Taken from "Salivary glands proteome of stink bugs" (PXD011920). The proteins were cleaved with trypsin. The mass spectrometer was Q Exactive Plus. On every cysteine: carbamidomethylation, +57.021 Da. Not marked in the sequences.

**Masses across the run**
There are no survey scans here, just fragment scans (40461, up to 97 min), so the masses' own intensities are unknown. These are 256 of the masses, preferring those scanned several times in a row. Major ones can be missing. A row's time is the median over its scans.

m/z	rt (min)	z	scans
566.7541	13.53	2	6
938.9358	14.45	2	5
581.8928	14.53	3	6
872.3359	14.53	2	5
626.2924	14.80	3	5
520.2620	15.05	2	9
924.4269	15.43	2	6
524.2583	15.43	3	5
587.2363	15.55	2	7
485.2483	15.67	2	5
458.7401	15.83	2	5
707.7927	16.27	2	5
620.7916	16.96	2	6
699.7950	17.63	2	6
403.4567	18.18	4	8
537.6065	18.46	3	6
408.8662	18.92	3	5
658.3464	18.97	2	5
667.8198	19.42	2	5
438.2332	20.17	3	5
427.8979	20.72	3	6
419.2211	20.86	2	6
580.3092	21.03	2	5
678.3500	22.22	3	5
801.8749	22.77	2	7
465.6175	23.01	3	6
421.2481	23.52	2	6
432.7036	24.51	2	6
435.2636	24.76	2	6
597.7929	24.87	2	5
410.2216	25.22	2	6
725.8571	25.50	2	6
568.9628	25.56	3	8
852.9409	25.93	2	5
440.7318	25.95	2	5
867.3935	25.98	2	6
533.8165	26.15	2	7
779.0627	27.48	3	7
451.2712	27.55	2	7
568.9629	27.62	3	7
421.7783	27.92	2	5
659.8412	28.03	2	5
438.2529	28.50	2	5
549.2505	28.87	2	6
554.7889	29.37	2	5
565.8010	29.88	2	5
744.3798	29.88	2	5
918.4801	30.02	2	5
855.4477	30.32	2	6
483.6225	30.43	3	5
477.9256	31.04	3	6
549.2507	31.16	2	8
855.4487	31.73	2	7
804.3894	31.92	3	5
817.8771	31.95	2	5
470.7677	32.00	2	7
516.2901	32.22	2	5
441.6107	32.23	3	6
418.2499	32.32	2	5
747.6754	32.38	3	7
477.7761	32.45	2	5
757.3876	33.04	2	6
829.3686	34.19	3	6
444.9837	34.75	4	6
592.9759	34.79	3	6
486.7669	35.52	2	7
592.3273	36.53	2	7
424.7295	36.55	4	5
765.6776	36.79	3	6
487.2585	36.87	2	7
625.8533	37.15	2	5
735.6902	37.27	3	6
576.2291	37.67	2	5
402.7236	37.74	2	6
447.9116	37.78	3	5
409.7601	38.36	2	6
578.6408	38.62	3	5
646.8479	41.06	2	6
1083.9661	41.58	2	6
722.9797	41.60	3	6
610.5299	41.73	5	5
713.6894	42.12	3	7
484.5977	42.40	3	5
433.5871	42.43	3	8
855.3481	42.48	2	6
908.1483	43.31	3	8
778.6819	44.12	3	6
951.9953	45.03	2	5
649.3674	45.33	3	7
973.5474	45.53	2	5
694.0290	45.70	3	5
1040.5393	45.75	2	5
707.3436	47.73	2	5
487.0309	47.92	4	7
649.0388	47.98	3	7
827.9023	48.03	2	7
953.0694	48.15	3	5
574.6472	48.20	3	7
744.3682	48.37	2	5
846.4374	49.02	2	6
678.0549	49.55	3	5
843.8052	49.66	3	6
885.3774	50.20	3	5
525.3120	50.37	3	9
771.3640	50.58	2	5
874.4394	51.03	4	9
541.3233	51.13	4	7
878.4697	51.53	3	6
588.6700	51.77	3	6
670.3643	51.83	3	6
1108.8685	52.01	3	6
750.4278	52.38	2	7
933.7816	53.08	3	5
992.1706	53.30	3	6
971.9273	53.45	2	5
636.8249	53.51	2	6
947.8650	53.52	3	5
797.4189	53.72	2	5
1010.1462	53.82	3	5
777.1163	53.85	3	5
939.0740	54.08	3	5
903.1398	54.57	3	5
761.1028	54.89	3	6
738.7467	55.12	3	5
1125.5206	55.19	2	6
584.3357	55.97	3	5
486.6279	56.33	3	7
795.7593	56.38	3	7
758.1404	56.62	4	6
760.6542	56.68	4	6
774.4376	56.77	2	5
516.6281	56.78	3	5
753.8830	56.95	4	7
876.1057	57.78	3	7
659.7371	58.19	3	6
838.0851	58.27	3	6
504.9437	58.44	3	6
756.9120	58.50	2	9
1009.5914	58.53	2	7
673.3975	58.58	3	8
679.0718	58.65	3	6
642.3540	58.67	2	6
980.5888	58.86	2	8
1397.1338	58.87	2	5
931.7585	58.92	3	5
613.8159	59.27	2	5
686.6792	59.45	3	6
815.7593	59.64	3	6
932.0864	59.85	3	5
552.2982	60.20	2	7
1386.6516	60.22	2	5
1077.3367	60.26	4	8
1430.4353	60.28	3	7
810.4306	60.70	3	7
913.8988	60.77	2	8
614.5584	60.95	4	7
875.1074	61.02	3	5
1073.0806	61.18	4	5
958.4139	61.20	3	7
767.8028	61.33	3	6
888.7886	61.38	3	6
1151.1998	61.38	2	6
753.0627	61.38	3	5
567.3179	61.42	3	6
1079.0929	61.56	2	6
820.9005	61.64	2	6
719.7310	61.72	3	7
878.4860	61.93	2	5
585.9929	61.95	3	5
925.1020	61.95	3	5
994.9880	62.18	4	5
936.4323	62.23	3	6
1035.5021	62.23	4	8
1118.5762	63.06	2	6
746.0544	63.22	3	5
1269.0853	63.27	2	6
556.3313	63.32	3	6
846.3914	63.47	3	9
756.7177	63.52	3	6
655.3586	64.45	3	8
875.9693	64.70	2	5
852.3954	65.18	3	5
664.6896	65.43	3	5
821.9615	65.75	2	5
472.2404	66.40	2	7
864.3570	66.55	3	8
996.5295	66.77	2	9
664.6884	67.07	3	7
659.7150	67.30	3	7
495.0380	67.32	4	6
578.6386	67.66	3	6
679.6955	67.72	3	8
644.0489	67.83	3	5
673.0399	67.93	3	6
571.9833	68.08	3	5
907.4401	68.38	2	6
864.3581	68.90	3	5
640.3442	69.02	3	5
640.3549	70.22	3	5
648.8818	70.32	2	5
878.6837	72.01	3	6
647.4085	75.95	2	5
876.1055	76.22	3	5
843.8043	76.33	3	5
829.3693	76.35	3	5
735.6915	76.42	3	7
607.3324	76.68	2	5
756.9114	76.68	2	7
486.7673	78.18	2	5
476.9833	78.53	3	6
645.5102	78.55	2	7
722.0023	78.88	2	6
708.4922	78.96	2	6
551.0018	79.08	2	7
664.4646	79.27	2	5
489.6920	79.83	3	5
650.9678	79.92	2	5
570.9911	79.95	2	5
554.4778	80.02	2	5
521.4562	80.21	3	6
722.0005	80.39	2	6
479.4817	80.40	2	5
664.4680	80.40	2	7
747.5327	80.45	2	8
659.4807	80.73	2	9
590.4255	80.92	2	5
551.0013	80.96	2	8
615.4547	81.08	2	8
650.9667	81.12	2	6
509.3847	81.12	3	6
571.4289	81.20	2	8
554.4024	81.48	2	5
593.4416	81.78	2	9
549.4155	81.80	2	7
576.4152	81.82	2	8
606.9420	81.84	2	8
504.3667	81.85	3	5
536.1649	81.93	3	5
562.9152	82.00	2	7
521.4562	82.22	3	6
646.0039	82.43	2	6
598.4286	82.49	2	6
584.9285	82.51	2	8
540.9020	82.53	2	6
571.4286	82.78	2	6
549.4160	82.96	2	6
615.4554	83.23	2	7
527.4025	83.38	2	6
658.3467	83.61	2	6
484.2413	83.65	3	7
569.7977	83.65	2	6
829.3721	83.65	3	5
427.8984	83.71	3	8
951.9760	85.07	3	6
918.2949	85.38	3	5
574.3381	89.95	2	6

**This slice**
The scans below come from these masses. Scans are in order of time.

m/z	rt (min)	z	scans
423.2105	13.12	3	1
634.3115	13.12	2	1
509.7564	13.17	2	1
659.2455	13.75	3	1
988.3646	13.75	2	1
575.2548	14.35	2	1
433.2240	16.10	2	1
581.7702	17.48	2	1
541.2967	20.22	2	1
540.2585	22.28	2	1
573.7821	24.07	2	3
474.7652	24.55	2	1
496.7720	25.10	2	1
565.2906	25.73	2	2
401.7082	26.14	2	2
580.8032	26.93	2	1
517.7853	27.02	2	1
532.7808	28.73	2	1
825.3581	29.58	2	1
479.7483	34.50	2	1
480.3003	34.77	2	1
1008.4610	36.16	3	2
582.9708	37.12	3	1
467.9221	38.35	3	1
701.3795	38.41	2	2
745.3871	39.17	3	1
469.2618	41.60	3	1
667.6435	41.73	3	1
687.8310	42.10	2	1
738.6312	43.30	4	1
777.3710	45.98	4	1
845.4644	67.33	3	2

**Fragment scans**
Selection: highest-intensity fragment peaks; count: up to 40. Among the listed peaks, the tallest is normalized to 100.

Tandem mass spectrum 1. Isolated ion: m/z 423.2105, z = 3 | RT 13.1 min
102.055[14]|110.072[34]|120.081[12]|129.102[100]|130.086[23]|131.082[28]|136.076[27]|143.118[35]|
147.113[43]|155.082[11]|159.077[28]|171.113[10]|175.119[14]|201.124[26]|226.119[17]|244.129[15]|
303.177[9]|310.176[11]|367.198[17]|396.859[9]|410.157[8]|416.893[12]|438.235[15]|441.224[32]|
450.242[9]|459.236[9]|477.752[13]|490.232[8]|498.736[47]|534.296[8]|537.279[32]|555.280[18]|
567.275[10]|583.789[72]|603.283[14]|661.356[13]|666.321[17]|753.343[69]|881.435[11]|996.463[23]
First choice: TGIDKGEEAGYK [secure, 99%]
Fragment assignments: 102.055 [immonium E] | 129.102 [y1-H2O] | 130.086 [y1-NH3] | 131.082 [a2] | 136.076 [immonium Y] | 143.118 [internal GI-CO] | 147.113 [y1] | 159.077 [b2] | 171.113 [internal GI] | 244.129 [internal DK] | 310.176 [y2] | 367.198 [y3] | 438.235 [y4] | 441.224 [y8++] | 498.736 [y9++] | 555.280 [y10++] | 567.275 [y5] | 583.789 [y11++] | 753.343 [y7] | 881.435 [y8] | 996.463 [y9]

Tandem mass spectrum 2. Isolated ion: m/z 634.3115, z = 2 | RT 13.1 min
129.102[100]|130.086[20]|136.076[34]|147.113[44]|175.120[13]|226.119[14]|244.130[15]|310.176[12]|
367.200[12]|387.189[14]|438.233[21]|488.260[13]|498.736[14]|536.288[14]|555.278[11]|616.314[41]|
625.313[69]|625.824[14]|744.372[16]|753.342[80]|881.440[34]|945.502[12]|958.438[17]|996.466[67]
The same neutral mass as scan 1, at another charge and at about the same time. Shared peaks include scan 1's y2, y3, y4, y7, y8, y9, y9++ and y10++.
First choice: TGIDKGEEAGYK [secure, 99%]
Fragment assignments: 129.102 [y1-H2O] | 130.086 [y1-NH3] | 136.076 [immonium Y] | 147.113 [y1] | 244.130 [internal DK] | 310.176 [y2] | 367.200 [y3] | 387.189 [b4] | 438.233 [y4] | 498.736 [y9++] | 555.278 [y10++] | 625.313 [precursor-H2O++] | 753.342 [y7] | 881.440 [y8] | 958.438 [b10] | 996.466 [y9]

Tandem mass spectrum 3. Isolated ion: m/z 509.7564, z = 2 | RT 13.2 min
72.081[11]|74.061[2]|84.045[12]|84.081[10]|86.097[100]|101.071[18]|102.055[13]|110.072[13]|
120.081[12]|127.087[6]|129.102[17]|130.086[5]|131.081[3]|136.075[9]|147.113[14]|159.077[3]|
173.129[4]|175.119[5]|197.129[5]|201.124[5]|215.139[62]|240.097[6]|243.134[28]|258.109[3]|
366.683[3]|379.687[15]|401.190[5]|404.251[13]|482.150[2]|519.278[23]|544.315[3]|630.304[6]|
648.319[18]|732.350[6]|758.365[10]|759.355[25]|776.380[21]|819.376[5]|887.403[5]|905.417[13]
First choice: LEQEN[Deamidated]GSLK [secure, 99%]
Fragment assignments: 84.045 [immonium E-H2O] | 84.081 [immonium K-NH3] | 86.097 [immonium L/I] | 101.071 [immonium Q] | 102.055 [immonium E] | 129.102 [y1-H2O] | 130.086 [y1-NH3] | 147.113 [y1] | 173.129 [internal SL-CO] | 201.124 [internal SL] | 215.139 [a2] | 240.097 [internal EQ-H2O] | 243.134 [b2] | 258.109 [internal EQ] | 379.687 [y7-H2O++] | 404.251 [y4] | 519.278 [y5] | 630.304 [y6-H2O] | 648.319 [y6] | 758.365 [y7-H2O] | 759.355 [y7-NH3] | 776.380 [y7] | 887.403 [y8-H2O] | 905.417 [y8]

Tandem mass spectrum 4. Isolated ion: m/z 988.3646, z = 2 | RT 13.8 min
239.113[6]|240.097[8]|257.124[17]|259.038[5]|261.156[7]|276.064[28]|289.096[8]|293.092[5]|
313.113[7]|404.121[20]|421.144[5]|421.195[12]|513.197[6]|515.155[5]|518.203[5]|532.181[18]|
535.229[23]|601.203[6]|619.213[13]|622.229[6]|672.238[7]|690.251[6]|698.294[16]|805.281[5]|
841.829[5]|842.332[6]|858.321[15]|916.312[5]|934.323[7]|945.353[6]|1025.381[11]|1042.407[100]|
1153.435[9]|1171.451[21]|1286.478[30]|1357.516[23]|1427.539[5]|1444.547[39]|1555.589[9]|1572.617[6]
First choice: DCQQSADEPSCYNCNK [secure, 99%]
Fragment assignments: 257.124 [internal QQ] | 261.156 [y2] | 276.064 [b2] | 289.096 [internal CQ] | 404.121 [b3] | 513.197 [y8-NH3++] | 515.155 [b4-NH3] | 518.203 [y4-NH3] | 532.181 [b4] | 535.229 [y4] | 601.203 [b5-H2O] | 619.213 [b5] | 622.229 [internal PSCYN] | 672.238 [b6-H2O] | 690.251 [b6] | 698.294 [y5] | 805.281 [b7] | 841.829 [y14-H2O++] | 842.332 [y14-H2O++ iso1] | 858.321 [y6] | 916.312 [b8-H2O] | 934.323 [b8] | 945.353 [y7] | 1025.381 [y8-NH3] | 1042.407 [y8] | 1153.435 [y9-H2O] | 1171.451 [y9] | 1286.478 [y10] | 1357.516 [y11] | 1444.547 [y12] | 1555.589 [y13-NH3] | 1572.617 [y13]

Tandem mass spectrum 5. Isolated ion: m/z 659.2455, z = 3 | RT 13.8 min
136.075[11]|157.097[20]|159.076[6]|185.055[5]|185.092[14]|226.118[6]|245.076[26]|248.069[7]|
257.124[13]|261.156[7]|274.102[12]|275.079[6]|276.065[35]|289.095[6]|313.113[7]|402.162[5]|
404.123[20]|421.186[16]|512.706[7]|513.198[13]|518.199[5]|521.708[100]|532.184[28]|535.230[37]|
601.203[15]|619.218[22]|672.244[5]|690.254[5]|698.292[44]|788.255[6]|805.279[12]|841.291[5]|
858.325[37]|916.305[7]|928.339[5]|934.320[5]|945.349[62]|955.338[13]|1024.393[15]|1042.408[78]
The same neutral mass as scan 4, in a different charge state and at about the same time. Recurring here: scan 4's b7, b8, y2, y4, y5, y6, y7 and y8.
First choice: DCQQSADEPSCYNCNK [secure, 99%]
Fragment assignments: 136.075 [immonium Y] | 157.097 [internal PS-CO] | 159.076 [internal SA] | 185.092 [internal PS] | 245.076 [internal DE] | 248.069 [a2] | 257.124 [internal QQ] | 261.156 [y2] | 274.102 [internal SAD] | 275.079 [internal NC] | 276.065 [b2] | 289.095 [internal CQ] | 402.162 [internal QSAD] | 404.123 [b3] | 421.186 [y3] | 512.706 [y8-H2O++] | 513.198 [y8-NH3++] | 518.199 [y4-NH3] | 521.708 [y8++] | 532.184 [b4] | 535.230 [y4] | 601.203 [b5-H2O] | 619.218 [b5] | 672.244 [b6-H2O] | 690.254 [b6] | 698.292 [y5] | 788.255 [b7-NH3] | 805.279 [b7] | 841.291 [y6-NH3] | 858.325 [y6] | 916.305 [b8-H2O] | 934.320 [b8] | 945.349 [y7] | 1024.393 [y8-H2O] | 1042.408 [y8]

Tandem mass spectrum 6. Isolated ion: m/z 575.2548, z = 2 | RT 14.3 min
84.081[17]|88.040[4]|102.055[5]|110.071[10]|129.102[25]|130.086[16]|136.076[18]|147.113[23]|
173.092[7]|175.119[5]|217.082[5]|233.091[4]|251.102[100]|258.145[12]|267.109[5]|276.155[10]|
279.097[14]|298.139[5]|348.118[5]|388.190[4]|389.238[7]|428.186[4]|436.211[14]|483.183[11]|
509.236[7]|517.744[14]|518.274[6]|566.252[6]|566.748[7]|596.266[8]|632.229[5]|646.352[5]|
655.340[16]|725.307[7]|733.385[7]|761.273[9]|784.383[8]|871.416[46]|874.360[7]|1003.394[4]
First choice: N[Deamidated]YSEHELEK [secure, 99%]
Fragment assignments: 84.081 [immonium K-NH3] | 88.040 [a1] | 102.055 [immonium E] | 110.071 [immonium H] | 129.102 [y1-H2O] | 130.086 [y1-NH3] | 136.076 [immonium Y] | 147.113 [y1] | 217.082 [internal SE] | 251.102 [a2] | 258.145 [y2-H2O] | 267.109 [internal EH] | 276.155 [y2] | 279.097 [b2] | 348.118 [b3-H2O] | 389.238 [y3] | 436.211 [y7++] | 483.183 [internal SEHE] | 509.236 [internal EHEL] | 517.744 [y8++] | 566.252 [precursor-H2O++] | 566.748 [precursor-NH3++] | 632.229 [b5] | 655.340 [y5] | 761.273 [b6] | 784.383 [y6] | 871.416 [y7] | 874.360 [b7] | 1003.394 [b8]

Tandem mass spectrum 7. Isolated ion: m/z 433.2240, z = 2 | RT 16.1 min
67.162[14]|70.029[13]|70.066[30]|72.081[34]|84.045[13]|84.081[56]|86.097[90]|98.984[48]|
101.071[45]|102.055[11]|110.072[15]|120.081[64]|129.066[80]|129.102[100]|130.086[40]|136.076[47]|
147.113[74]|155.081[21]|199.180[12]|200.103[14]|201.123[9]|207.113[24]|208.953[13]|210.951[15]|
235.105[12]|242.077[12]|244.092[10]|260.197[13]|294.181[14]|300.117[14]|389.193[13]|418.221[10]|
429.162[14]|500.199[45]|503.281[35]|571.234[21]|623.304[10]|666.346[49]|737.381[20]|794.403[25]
First choice: AGAYDQLK [secure, 99%]
Fragment assignments: 84.045 [immonium Q-NH3] | 84.081 [immonium K-NH3] | 86.097 [immonium L/I] | 101.071 [a2] | 129.066 [b2] | 129.102 [y1-H2O] | 130.086 [y1-NH3] | 136.076 [immonium Y] | 147.113 [y1] | 200.103 [b3] | 207.113 [internal AY-CO] | 235.105 [internal AY] | 244.092 [internal DQ] | 260.197 [y2] | 389.193 [y7-NH3++] | 503.281 [y4] | 666.346 [y5] | 737.381 [y6] | 794.403 [y7]

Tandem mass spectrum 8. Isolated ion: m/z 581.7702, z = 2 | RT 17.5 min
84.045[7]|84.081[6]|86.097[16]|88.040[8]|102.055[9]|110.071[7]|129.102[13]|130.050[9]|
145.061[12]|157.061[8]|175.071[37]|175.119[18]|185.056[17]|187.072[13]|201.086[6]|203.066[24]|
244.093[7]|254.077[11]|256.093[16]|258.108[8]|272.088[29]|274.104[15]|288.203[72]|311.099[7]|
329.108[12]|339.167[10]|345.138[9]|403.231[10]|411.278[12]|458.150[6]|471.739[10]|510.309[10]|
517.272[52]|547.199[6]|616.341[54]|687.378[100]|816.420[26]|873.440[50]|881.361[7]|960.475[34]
First choice: DSSGEAVNDLR [secure, 99%]
Fragment assignments: 84.045 [immonium E-H2O] | 86.097 [immonium L/I] | 88.040 [a1] | 102.055 [immonium E] | 145.061 [internal SG] | 175.071 [a2] | 175.119 [y1] | 185.056 [b2-H2O] | 187.072 [internal GE] | 201.086 [internal EA] | 203.066 [b2] | 256.093 [internal SGE-H2O] | 258.108 [internal GEA] | 272.088 [b3-H2O] | 274.104 [internal SGE] | 288.203 [y2] | 329.108 [b4-H2O] | 345.138 [internal SGEA] | 403.231 [y3] | 458.150 [b5-H2O] | 471.739 [y9-H2O++] | 517.272 [y4] | 547.199 [b6] | 616.341 [y5] | 687.378 [y6] | 816.420 [y7] | 873.440 [y8] | 960.475 [y9]

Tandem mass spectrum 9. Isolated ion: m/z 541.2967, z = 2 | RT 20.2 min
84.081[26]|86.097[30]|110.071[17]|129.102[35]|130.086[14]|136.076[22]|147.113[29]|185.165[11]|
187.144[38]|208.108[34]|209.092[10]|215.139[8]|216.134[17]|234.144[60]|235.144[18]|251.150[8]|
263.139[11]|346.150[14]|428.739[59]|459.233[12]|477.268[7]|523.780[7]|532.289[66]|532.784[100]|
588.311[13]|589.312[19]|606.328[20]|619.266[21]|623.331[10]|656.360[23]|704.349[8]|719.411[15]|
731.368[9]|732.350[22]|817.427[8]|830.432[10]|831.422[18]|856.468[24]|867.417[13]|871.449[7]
First choice: QPHLCLVSK [secure, 99%]
Fragment assignments: 84.081 [immonium K-NH3] | 86.097 [immonium L/I] | 110.071 [immonium H] | 129.102 [y1-H2O] | 130.086 [y1-NH3] | 147.113 [y1] | 208.108 [b2-H2O] | 209.092 [b2-NH3] | 215.139 [y4-NH3++] | 216.134 [y2-H2O] | 234.144 [y2] | 251.150 [internal HL] | 346.150 [b3-NH3] | 428.739 [y7++] | 459.233 [b4-NH3] | 477.268 [y8++] | 532.289 [precursor-H2O++] | 532.784 [precursor-NH3++] | 588.311 [y5-H2O] | 606.328 [y5] | 619.266 [b5-NH3] | 719.411 [y6] | 731.368 [b6-H2O] | 732.350 [b6-NH3] | 830.432 [b7-H2O] | 831.422 [b7-NH3] | 856.468 [y7]

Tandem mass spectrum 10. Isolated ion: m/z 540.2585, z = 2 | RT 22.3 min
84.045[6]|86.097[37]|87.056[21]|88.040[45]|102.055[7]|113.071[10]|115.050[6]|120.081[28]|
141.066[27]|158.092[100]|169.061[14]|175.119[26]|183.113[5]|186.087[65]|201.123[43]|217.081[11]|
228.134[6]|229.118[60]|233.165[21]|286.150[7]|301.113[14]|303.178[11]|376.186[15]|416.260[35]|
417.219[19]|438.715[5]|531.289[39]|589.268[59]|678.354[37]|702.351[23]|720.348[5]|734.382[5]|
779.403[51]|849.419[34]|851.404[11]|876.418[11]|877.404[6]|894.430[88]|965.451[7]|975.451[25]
First choice: NADTFDIQR [secure, 99%]
Fragment assignments: 84.045 [immonium Q-NH3] | 86.097 [immonium L/I] | 87.056 [a1] | 88.040 [immonium D] | 120.081 [immonium F] | 158.092 [a2] | 169.061 [b2-NH3] | 175.119 [y1] | 186.087 [b2] | 217.081 [internal DT] | 286.150 [y2-NH3] | 301.113 [b3] | 303.178 [y2] | 416.260 [y3] | 438.715 [y7-H2O++] | 531.289 [y4] | 678.354 [y5] | 779.403 [y6] | 876.418 [y7-H2O] | 877.404 [y7-NH3] | 894.430 [y7]
Looks chimeric with: VEFIGDQNR (2+), giving 229.118 [b2] | 376.186 [b3] | 417.219 [y3] | 589.268 [y5] | 702.351 [y6] | 849.419 [y7]

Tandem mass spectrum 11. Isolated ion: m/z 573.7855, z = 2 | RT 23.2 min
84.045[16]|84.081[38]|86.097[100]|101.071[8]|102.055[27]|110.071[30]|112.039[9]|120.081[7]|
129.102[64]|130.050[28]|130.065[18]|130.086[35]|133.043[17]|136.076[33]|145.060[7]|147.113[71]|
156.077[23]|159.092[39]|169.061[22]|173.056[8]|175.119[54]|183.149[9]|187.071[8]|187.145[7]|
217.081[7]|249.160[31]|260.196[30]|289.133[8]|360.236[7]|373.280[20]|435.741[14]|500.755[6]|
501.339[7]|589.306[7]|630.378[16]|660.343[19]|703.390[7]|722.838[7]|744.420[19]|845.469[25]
First choice: [Acetyl]-SGDTNEQLLK [secure, 99%]
Fragment assignments: 84.045 [immonium E-H2O] | 84.081 [immonium K-NH3] | 86.097 [immonium L/I] | 101.071 [immonium Q] | 102.055 [a1] | 129.102 [y1-H2O] | 130.050 [b1] | 130.086 [y1-NH3] | 145.060 [internal GD-CO] | 147.113 [y1] | 169.061 [b2-H2O] | 173.056 [internal GD] | 187.071 [b2] | 217.081 [internal DT] | 260.196 [y2] | 373.280 [y3] | 500.755 [y9-NH3++] | 501.339 [y4] | 630.378 [y5] | 744.420 [y6] | 845.469 [y7]

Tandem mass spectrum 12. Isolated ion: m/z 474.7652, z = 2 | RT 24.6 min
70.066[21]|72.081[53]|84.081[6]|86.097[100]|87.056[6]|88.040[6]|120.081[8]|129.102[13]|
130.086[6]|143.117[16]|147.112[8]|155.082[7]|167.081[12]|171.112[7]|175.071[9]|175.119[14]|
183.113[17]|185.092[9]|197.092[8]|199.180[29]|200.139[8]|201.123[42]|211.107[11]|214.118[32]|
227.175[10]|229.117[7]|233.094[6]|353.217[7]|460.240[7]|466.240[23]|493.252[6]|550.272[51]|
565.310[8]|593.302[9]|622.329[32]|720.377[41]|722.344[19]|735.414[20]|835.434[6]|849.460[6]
First choice: VNLGVGAYR [probable, 95%]
Fragment assignments: 72.081 [immonium V] | 86.097 [immonium L/I] | 87.056 [immonium N] | 143.117 [internal LG-CO] | 171.112 [internal LG] | 175.119 [y1] | 197.092 [b2-NH3] | 214.118 [b2] | 466.240 [y4] | 565.310 [y5] | 622.329 [y6] | 735.414 [y7] | 849.460 [y8]

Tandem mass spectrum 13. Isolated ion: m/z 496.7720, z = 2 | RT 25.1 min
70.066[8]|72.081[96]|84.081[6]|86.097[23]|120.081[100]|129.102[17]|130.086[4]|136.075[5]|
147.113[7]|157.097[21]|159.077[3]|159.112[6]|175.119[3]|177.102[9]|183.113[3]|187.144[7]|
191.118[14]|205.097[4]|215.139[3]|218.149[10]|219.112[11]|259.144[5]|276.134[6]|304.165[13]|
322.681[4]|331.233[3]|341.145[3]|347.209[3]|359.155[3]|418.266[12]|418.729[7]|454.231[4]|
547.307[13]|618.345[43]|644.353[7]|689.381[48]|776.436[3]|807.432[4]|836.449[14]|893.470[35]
First choice: VGFAAESIAK [secure, 99%]
Fragment assignments: 72.081 [immonium V] | 84.081 [immonium K-NH3] | 86.097 [immonium L/I] | 120.081 [immonium F] | 129.102 [a2] | 130.086 [y1-NH3] | 147.113 [y1] | 157.097 [b2] | 177.102 [internal GF-CO] | 191.118 [internal FA-CO] | 205.097 [internal GF] | 218.149 [y2] | 219.112 [internal FA] | 276.134 [internal GFA] | 304.165 [b3] | 331.233 [y3] | 359.155 [internal AAES] | 418.266 [y4] | 418.729 [y8++] | 547.307 [y5] | 618.345 [y6] | 689.381 [y7] | 836.449 [y8] | 893.470 [y9]

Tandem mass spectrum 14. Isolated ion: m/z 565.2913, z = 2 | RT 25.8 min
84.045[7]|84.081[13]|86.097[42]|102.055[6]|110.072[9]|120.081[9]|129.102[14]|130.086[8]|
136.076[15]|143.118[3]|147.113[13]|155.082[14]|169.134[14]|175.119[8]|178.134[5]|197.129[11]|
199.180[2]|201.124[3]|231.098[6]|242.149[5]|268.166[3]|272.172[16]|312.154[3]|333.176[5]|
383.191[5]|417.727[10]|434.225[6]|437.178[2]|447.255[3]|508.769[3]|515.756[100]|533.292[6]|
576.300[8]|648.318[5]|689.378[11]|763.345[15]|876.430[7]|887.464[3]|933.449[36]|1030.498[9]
First choice: VPGLDDVTGEK [secure, 99%]
Fragment assignments: 84.045 [immonium E-H2O] | 84.081 [immonium K-NH3] | 86.097 [immonium L/I] | 102.055 [immonium E] | 129.102 [y1-H2O] | 130.086 [y1-NH3] | 147.113 [y1] | 155.082 [internal PG] | 169.134 [a2] | 197.129 [b2] | 201.124 [internal VT] | 268.166 [internal PGL] | 333.176 [y3] | 383.191 [internal PGLD] | 434.225 [y4] | 515.756 [y10++] | 533.292 [y5] | 648.318 [y6] | 763.345 [y7] | 876.430 [y8] | 933.449 [y9] | 1030.498 [y10]

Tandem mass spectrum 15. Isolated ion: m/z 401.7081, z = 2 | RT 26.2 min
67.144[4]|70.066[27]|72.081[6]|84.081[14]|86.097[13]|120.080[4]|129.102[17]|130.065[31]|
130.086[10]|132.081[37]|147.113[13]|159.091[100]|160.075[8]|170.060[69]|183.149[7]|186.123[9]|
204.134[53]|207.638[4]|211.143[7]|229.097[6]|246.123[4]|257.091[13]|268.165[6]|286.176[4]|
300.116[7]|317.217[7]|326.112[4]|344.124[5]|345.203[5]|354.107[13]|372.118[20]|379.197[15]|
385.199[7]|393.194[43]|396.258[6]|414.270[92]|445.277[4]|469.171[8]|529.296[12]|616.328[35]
First choice: WSDPLGK [secure, 99%]
Fragment assignments: 70.066 [immonium P] | 84.081 [immonium K-NH3] | 86.097 [immonium L/I] | 129.102 [y1-H2O] | 130.086 [y1-NH3] | 147.113 [y1] | 159.091 [immonium W] | 183.149 [internal PL-CO] | 186.123 [y2-H2O] | 204.134 [y2] | 207.638 [y4++] | 211.143 [internal PL] | 246.123 [a2] | 268.165 [internal PLG] | 300.116 [internal SDP] | 317.217 [y3] | 393.194 [precursor-NH3++] | 396.258 [y4-H2O] | 414.270 [y4] | 529.296 [y5] | 616.328 [y6]

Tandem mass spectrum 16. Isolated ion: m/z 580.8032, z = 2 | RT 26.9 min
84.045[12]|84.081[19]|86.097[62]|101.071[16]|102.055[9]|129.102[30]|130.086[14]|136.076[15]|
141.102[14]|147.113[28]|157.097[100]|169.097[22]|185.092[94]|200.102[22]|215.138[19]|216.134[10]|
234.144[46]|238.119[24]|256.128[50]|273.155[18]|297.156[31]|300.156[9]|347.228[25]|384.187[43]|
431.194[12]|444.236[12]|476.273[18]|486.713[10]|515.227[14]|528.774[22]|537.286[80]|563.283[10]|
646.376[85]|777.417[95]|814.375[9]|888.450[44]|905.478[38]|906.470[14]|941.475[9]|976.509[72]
First choice: SPAQMGIELSK [secure, 99%]
Fragment assignments: 84.045 [immonium E-H2O] | 84.081 [immonium K-NH3] | 86.097 [immonium L/I] | 101.071 [immonium Q] | 102.055 [immonium E] | 129.102 [y1-H2O] | 130.086 [y1-NH3] | 141.102 [internal PA-CO] | 147.113 [y1] | 157.097 [a2] | 169.097 [internal PA] | 185.092 [b2] | 200.102 [internal AQ] | 216.134 [y2-H2O] | 234.144 [y2] | 238.119 [b3-H2O] | 256.128 [b3] | 297.156 [internal PAQ] | 300.156 [internal GIE] | 347.228 [y3] | 384.187 [b4] | 431.194 [internal MGIE] | 444.236 [y8-H2O++] | 476.273 [y4] | 515.227 [b5] | 528.774 [y10-NH3++] | 537.286 [y10++] | 646.376 [y6] | 777.417 [y7] | 814.375 [b8] | 888.450 [y8-NH3] | 905.478 [y8] | 976.509 [y9]

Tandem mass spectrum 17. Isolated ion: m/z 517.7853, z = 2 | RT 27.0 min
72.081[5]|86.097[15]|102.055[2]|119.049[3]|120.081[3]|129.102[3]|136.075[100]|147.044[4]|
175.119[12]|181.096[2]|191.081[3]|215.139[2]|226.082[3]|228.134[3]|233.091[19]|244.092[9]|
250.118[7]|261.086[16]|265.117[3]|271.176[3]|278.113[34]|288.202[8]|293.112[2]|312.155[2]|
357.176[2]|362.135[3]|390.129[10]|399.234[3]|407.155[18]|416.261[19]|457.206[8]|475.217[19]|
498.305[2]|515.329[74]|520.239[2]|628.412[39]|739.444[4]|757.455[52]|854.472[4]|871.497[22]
First choice: YNEIVQLR [secure, 99%]
Fragment assignments: 72.081 [immonium V] | 86.097 [immonium L/I] | 102.055 [immonium E] | 136.075 [immonium Y] | 175.119 [y1] | 226.082 [internal NE-H2O] | 228.134 [internal VQ] | 244.092 [internal NE] | 250.118 [a2] | 261.086 [b2-NH3] | 271.176 [y2-NH3] | 278.113 [b2] | 288.202 [y2] | 357.176 [internal NEI] | 390.129 [b3-NH3] | 399.234 [y3-NH3] | 407.155 [b3] | 416.261 [y3] | 498.305 [y4-NH3] | 515.329 [y4] | 520.239 [b4] | 628.412 [y5] | 739.444 [y6-H2O] | 757.455 [y6] | 854.472 [y7-NH3] | 871.497 [y7]

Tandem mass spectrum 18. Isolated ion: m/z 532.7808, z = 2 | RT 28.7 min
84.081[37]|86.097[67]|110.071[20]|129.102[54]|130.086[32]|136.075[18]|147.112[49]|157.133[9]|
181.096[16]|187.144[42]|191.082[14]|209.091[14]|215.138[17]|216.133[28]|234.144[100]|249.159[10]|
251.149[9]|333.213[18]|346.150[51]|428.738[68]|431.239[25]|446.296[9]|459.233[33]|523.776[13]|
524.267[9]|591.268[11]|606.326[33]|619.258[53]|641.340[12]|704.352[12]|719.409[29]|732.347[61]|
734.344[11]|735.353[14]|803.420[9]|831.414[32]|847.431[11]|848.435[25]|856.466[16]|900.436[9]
Relative to scan 9, the neutral mass is about 17.03 Da lighter. Recurring here: that scan's y1, y2, y5, y6, y7 and y7++.
First choice: [Gln->pyro-Glu]-QPHLCLVSK [secure, 99%]
Fragment assignments: 84.081 [immonium K-NH3] | 86.097 [immonium L/I] | 110.071 [immonium H] | 129.102 [y1-H2O] | 130.086 [y1-NH3] | 147.112 [y1] | 181.096 [a2] | 191.082 [b2-H2O] | 209.091 [b2] | 215.138 [y4-NH3++] | 216.133 [y2-H2O] | 234.144 [y2] | 251.149 [internal HL] | 333.213 [y3] | 346.150 [b3] | 428.738 [y7++] | 431.239 [a4] | 446.296 [y4] | 459.233 [b4] | 523.776 [precursor-H2O++] | 524.267 [precursor-NH3++] | 591.268 [a5] | 606.326 [y5] | 619.258 [b5] | 704.352 [a6] | 719.409 [y6] | 732.347 [b6] | 803.420 [a7] | 831.414 [b7] | 856.466 [y7] | 900.436 [b8-H2O]

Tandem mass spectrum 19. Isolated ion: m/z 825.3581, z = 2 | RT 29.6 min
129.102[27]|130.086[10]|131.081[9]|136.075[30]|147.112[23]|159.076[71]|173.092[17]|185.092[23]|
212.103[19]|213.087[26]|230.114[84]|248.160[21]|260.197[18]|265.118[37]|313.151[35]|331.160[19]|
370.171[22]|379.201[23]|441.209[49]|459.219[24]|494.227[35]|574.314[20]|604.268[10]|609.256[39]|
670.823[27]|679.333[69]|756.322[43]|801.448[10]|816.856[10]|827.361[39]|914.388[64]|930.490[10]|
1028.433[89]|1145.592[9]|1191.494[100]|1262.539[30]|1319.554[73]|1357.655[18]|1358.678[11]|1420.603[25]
First choice: TGATGAYNSAFDDMTK [secure, 99%]
Fragment assignments: 129.102 [y1-H2O] | 130.086 [y1-NH3] | 131.081 [a2] | 136.075 [immonium Y] | 147.112 [y1] | 159.076 [b2] | 173.092 [internal AT] | 212.103 [b3-H2O] | 230.114 [b3] | 248.160 [y2] | 313.151 [b4-H2O] | 331.160 [b4] | 370.171 [b5-H2O] | 379.201 [y3] | 441.209 [b6-H2O] | 459.219 [b6] | 494.227 [y4] | 604.268 [b7-H2O] | 609.256 [y5] | 756.322 [y6] | 827.361 [y7] | 914.388 [y8] | 1028.433 [y9] | 1191.494 [y10] | 1262.539 [y11] | 1319.554 [y12] | 1420.603 [y13]
Looks chimeric with: EYPDNTENIAQDLK (2+), giving 260.197 [y2] | 574.314 [y5] | 801.448 [y7] | 930.490 [y8] | 1357.655 [y12]

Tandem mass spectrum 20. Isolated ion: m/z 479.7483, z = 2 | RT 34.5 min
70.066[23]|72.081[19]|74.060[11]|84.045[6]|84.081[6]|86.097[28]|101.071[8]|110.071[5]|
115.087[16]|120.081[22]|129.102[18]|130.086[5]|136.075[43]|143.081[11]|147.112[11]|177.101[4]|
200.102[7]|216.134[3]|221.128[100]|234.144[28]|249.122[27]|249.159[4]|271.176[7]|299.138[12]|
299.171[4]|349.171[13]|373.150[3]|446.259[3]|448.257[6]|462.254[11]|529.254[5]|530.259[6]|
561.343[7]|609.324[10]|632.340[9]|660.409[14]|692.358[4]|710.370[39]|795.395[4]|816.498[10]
First choice: TFLDFTSK [uncertain, 55%]
Fragment assignments: 74.060 [a1] | 84.081 [immonium K-NH3] | 86.097 [immonium L/I] | 120.081 [immonium F] | 129.102 [y1-H2O] | 130.086 [y1-NH3] | 147.112 [y1] | 216.134 [y2-H2O] | 221.128 [a2] | 234.144 [y2] | 249.122 [b2] | 692.358 [y6-H2O] | 710.370 [y6]

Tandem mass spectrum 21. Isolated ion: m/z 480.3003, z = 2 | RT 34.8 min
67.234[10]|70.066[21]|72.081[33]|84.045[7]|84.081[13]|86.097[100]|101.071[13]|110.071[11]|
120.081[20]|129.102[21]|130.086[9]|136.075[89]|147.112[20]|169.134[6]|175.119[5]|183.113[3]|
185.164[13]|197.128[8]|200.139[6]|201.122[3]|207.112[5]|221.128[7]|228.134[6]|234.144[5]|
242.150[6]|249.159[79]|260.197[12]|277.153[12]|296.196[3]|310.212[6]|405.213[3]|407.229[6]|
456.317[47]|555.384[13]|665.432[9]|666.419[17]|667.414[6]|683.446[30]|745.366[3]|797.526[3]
First choice: YIQVPVLK [secure, 98%]
Fragment assignments: 70.066 [immonium P] | 72.081 [immonium V] | 84.045 [immonium Q-NH3] | 84.081 [immonium K-NH3] | 86.097 [immonium L/I] | 101.071 [immonium Q] | 129.102 [y1-H2O] | 130.086 [y1-NH3] | 136.075 [immonium Y] | 147.112 [y1] | 169.134 [internal VP-CO] | 197.128 [internal VP] | 200.139 [internal QV-CO] | 228.134 [internal QV] | 242.150 [internal IQ] | 249.159 [a2] | 260.197 [y2] | 277.153 [b2] | 296.196 [internal VPV] | 310.212 [internal PVL] | 405.213 [b3] | 456.317 [y4] | 555.384 [y5] | 666.419 [y6-NH3] | 683.446 [y6]

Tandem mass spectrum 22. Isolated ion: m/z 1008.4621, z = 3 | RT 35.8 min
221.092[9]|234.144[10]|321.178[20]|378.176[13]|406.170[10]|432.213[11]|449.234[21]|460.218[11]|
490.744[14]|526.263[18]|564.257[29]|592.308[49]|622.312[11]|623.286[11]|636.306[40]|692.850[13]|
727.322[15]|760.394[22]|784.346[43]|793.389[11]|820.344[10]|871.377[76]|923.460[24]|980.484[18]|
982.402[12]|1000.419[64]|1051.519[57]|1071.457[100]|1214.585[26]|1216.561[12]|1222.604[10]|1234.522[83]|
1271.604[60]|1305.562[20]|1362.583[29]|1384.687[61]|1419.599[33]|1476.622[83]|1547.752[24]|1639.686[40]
First choice: no reliable match

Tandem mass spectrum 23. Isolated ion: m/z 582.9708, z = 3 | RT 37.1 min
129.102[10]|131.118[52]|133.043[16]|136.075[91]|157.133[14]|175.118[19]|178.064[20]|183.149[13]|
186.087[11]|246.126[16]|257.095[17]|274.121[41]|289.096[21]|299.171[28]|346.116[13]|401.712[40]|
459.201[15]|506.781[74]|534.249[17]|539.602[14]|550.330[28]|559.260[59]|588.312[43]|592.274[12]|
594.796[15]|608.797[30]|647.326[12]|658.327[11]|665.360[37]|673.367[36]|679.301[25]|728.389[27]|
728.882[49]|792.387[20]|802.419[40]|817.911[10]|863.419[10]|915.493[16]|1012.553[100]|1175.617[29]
First choice: ICQGIYPLHDVYIR [secure, 99%]
Fragment assignments: 133.043 [immonium C(cam)] | 136.075 [immonium Y] | 175.118 [y1] | 186.087 [internal QG] | 246.126 [a2] | 274.121 [b2] | 289.096 [internal CQ] | 299.171 [internal QGI] | 346.116 [internal CQG] | 401.712 [y6++] | 459.201 [b4] | 506.781 [y8++] | 550.330 [y4] | 588.312 [y9++] | 665.360 [y5] | 673.367 [y11++] | 728.389 [y12-H2O++] | 728.882 [y12-NH3++] | 802.419 [y6] | 915.493 [y7] | 1012.553 [y8] | 1175.617 [y9]

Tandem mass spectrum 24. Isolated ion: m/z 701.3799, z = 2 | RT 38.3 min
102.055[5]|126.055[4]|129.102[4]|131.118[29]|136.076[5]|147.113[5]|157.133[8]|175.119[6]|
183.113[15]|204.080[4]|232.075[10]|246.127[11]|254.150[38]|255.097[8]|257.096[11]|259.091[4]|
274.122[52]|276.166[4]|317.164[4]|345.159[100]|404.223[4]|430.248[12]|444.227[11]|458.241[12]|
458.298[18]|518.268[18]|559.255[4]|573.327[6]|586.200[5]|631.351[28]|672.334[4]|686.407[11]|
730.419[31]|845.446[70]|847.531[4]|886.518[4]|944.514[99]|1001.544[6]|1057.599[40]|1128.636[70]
First choice: LCAIVDVINQTR [secure, 99%]
Fragment assignments: 175.119 [y1] | 204.080 [internal CA-CO] | 232.075 [internal CA] | 246.127 [a2] | 274.122 [b2] | 276.166 [y2] | 317.164 [a3] | 345.159 [b3] | 404.223 [y3] | 430.248 [a4] | 444.227 [internal CAIV] | 458.241 [b4] | 518.268 [y4] | 631.351 [y5] | 672.334 [b6] | 730.419 [y6] | 845.446 [y7] | 944.514 [y8] | 1057.599 [y9] | 1128.636 [y10]

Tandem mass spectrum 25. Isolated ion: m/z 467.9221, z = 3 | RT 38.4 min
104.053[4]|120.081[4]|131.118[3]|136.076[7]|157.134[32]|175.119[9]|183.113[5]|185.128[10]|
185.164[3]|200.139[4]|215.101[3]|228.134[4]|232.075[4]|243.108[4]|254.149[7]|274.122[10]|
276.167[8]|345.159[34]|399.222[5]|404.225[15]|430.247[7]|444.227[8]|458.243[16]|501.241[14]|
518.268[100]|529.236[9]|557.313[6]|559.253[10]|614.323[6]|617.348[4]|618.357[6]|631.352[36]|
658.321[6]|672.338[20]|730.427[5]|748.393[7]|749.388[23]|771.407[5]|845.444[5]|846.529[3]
The same neutral mass as scan 24, in a different charge state and at about the same time. Recurring here: that scan's b6, y1, y2, y3, y4, y5, y6 and y7.
First choice: LCAIVDVINQTR [secure, 99%]
Fragment assignments: 157.134 [internal AI-CO] | 175.119 [y1] | 185.128 [internal AI] | 200.139 [internal IN-CO] | 215.101 [internal VD] | 228.134 [internal IN] | 232.075 [internal CA] | 243.108 [internal NQ] | 274.122 [b2] | 276.167 [y2] | 345.159 [b3] | 399.222 [internal AIVD] | 404.225 [y3] | 430.247 [a4] | 444.227 [internal CAIV] | 458.243 [b4] | 501.241 [y4-NH3] | 518.268 [y4] | 557.313 [b5] | 614.323 [y5-NH3] | 631.352 [y5] | 672.338 [b6] | 730.427 [y6] | 771.407 [b7] | 845.444 [y7]

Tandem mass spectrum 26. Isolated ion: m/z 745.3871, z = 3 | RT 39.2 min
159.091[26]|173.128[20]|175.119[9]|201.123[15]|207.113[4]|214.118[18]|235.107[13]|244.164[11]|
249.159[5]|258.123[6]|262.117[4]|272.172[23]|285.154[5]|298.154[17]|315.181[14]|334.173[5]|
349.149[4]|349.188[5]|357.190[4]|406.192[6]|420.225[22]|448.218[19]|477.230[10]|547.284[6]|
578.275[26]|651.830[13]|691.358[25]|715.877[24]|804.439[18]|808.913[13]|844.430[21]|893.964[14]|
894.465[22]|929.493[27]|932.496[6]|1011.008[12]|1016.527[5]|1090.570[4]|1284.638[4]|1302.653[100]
First choice: GGVYAVAWKPDGTQLLTASGDK [secure, 99%]
Fragment assignments: 159.091 [immonium W] | 207.113 [internal YA-CO] | 214.118 [b3] | 235.107 [internal YA] | 258.123 [internal AW] | 315.181 [internal WK] | 334.173 [internal VYA] | 357.190 [internal VAW] | 406.192 [y4] | 420.225 [a5] | 448.218 [b5] | 477.230 [y5] | 547.284 [b6] | 578.275 [y6] | 651.830 [b13++] | 691.358 [y7] | 715.877 [y14++] | 804.439 [y8] | 808.913 [y15++] | 844.430 [y16++] | 893.964 [y17++] | 894.465 [y17++ iso1] | 929.493 [y18++] | 932.496 [b9] | 1011.008 [y19++] | 1016.527 [y10-NH3] | 1090.570 [y11] | 1284.638 [b13-H2O] | 1302.653 [b13]

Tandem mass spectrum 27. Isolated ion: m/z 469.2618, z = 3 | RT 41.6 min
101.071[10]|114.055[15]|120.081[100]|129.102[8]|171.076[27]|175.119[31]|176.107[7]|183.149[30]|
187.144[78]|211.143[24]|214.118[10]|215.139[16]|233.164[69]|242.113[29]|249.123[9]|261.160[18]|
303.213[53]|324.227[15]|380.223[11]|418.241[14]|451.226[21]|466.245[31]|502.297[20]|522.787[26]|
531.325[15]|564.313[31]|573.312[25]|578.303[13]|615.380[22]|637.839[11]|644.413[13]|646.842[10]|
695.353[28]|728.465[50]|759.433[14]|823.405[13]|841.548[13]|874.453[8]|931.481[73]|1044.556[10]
First choice: LFTLGDDLLDKR [secure, 99%]
Fragment assignments: 120.081 [immonium F] | 175.119 [y1] | 187.144 [internal TL-CO] | 215.139 [internal TL] | 233.164 [a2] | 249.123 [internal FT] | 261.160 [b2] | 303.213 [y2] | 380.223 [y6++] | 418.241 [y3] | 466.245 [y8++] | 522.787 [y9++] | 531.325 [y4] | 564.313 [y10-H2O++] | 573.312 [y10++] | 637.839 [y11-H2O++] | 644.413 [y5] | 646.842 [y11++] | 759.433 [y6] | 874.453 [y7] | 931.481 [y8] | 1044.556 [y9]

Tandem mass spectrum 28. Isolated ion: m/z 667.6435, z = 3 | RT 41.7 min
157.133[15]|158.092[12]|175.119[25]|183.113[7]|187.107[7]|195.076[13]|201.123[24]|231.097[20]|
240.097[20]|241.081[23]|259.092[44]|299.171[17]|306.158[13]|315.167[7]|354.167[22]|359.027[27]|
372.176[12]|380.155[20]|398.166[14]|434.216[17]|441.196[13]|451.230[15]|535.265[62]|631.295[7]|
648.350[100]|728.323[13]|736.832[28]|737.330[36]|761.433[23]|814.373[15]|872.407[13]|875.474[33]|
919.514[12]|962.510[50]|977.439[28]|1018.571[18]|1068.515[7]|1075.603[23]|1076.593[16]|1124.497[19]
First choice: EQGTLPNHFYFTDFER [secure, 99%]
Fragment assignments: 158.092 [y1-NH3] | 175.119 [y1] | 240.097 [b2-H2O] | 241.081 [b2-NH3] | 398.166 [b4-H2O] | 451.230 [y3] | 631.295 [y9++] | 728.323 [y11-NH3++] | 736.832 [y11++] | 737.330 [y11++ iso1] | 814.373 [y6] | 872.407 [y14++] | 977.439 [y7] | 1124.497 [y8]
Looks chimeric with: EELSNILTQMR (2+), giving 259.092 [b2] | 306.158 [y2] | 372.176 [b3] | 434.216 [y3] | 535.265 [y4] | 648.350 [y5] | 761.433 [y6] | 875.474 [y7] | 962.510 [y8]

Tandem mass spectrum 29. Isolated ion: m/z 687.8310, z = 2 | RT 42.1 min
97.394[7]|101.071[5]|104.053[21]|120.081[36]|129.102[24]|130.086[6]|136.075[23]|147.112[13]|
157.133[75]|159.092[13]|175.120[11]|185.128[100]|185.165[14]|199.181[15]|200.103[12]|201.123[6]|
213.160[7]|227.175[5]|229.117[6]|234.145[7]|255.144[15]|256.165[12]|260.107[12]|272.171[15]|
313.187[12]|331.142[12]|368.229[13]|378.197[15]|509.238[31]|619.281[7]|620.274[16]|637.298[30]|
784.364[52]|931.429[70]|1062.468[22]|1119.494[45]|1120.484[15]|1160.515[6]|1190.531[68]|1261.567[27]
First choice: IAAGMFFQMGSSK [secure, 99%]
Fragment assignments: 101.071 [immonium Q] | 104.053 [immonium M] | 120.081 [immonium F] | 129.102 [y1-H2O] | 130.086 [y1-NH3] | 147.112 [y1] | 157.133 [a2] | 185.128 [b2] | 200.103 [internal AAG] | 234.145 [y2] | 256.165 [b3] | 260.107 [internal QM] | 313.187 [b4] | 331.142 [internal AAGM] | 378.197 [y4] | 509.238 [y5] | 619.281 [y6-H2O] | 620.274 [y6-NH3] | 637.298 [y6] | 784.364 [y7] | 931.429 [y8] | 1062.468 [y9] | 1119.494 [y10] | 1190.531 [y11] | 1261.567 [y12]

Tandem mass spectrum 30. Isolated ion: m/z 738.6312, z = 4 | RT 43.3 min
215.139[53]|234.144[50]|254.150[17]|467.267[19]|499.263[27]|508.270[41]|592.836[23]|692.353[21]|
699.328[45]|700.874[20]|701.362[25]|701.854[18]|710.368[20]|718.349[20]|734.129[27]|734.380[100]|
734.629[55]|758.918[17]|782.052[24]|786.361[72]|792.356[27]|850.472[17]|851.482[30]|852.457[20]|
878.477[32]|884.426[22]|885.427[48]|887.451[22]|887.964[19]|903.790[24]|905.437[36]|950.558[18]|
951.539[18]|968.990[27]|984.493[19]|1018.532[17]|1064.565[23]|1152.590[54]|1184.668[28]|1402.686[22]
First choice: EIDGRPPLHYAADFGQPHVIEYLVSK [probable, 90%]
Fragment assignments: 215.139 [a2] | 234.144 [y2] | 467.267 [y8-NH3++] | 499.263 [b9-H2O++] | 508.270 [b9++] | 592.836 [y10++] | 718.349 [b13++] | 734.129 [precursor-H2O++++] | 734.380 [precursor-NH3++++] | 734.629 [precursor-NH3++++ iso1] | 758.918 [y13++] | 850.472 [a8] | 851.482 [y7] | 878.477 [b8] | 884.426 [b16++] | 887.451 [y16++] | 903.790 [y24+++] | 950.558 [y8] | 968.990 [y17++] | 1184.668 [y10]

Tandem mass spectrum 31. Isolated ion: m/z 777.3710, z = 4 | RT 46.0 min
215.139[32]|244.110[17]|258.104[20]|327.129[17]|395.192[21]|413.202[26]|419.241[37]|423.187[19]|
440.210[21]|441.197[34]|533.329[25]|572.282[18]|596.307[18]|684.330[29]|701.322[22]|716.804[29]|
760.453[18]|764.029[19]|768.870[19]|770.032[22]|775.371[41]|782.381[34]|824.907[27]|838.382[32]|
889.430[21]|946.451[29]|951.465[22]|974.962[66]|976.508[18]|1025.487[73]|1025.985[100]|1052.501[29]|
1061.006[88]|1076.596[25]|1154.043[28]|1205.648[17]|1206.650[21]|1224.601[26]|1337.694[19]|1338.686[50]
First choice: QESIVGWWATGNEVTSHSSVIHEYYAR [secure, 99%]
Fragment assignments: 244.110 [internal GW] | 258.104 [b2] | 327.129 [b3-H2O] | 440.210 [b4-H2O] | 441.197 [b4-NH3] | 572.282 [y4] | 596.307 [b6-H2O] | 701.322 [y5] | 775.371 [y13++] | 782.381 [b7-H2O] | 824.907 [y14++] | 838.382 [y6] | 889.430 [y15++] | 946.451 [y16++] | 951.465 [y7] | 974.962 [y17++] | 1025.487 [y18++] | 1025.985 [y18++ iso1] | 1052.501 [y19-NH3++] | 1061.006 [y19++] | 1154.043 [y20++] | 1224.601 [y10]

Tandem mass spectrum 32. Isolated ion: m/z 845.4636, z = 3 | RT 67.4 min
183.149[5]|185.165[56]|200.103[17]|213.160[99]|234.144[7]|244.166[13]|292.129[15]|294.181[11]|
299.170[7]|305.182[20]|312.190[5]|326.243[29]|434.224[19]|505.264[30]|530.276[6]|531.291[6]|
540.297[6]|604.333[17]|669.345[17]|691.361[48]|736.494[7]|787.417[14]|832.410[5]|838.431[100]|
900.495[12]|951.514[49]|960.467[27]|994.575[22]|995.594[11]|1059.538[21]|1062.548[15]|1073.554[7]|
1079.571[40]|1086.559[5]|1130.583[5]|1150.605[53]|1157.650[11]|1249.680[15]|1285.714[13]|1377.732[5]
First choice: VILPLTVEEYQVAQLFSVAEASK [secure, 99%]
Fragment assignments: 185.165 [a2] | 200.103 [internal AQ] | 213.160 [b2] | 234.144 [y2] | 292.129 [internal YQ] | 294.181 [internal PLT-H2O] | 299.170 [internal QVA] | 305.182 [y3] | 312.190 [internal PLT] | 326.243 [b3] | 434.224 [y4] | 505.264 [y5] | 531.291 [y10-H2O++] | 540.297 [y10++] | 604.333 [y6] | 669.345 [internal PLTVEE] | 691.361 [y7] | 736.494 [b7] | 838.431 [y8] | 951.514 [y9] | 994.575 [b9] | 1062.548 [y10-NH3] | 1079.571 [y10] | 1150.605 [y11] | 1157.650 [b10] | 1249.680 [y12] | 1285.714 [b11] | 1377.732 [y13]

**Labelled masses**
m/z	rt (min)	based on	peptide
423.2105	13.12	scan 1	TGIDKGEEAGYK
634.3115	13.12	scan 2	TGIDKGEEAGYK
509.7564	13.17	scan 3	LEQEN[Deamidated]GSLK
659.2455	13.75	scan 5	DCQQSADEPSCYNCNK
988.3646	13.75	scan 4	DCQQSADEPSCYNCNK
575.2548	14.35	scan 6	N[Deamidated]YSEHELEK
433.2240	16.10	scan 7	AGAYDQLK
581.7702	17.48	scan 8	DSSGEAVNDLR
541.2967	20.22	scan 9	QPHLCLVSK
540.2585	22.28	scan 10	NADTFDIQR
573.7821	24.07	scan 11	[Acetyl]-SGDTNEQLLK
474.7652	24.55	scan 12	VNLGVGAYR
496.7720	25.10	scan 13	VGFAAESIAK
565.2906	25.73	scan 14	VPGLDDVTGEK
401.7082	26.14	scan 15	WSDPLGK
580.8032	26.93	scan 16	SPAQMGIELSK
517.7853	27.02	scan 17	YNEIVQLR
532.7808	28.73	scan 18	[Gln->pyro-Glu]-QPHLCLVSK
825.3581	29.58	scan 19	TGATGAYNSAFDDMTK
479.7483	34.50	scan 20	TFLDFTSK (uncertain)
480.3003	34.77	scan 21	YIQVPVLK
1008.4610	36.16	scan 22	not assigned
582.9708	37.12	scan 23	ICQGIYPLHDVYIR
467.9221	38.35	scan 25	LCAIVDVINQTR
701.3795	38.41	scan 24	LCAIVDVINQTR
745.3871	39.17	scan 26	GGVYAVAWKPDGTQLLTASGDK
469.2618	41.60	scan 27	LFTLGDDLLDKR
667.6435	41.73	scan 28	EQGTLPNHFYFTDFER
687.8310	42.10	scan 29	IAAGMFFQMGSSK
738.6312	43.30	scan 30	EIDGRPPLHYAADFGQPHVIEYLVSK
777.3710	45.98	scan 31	QESIVGWWATGNEVTSHSSVIHEYYAR
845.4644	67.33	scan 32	VILPLTVEEYQVAQLFSVAEASK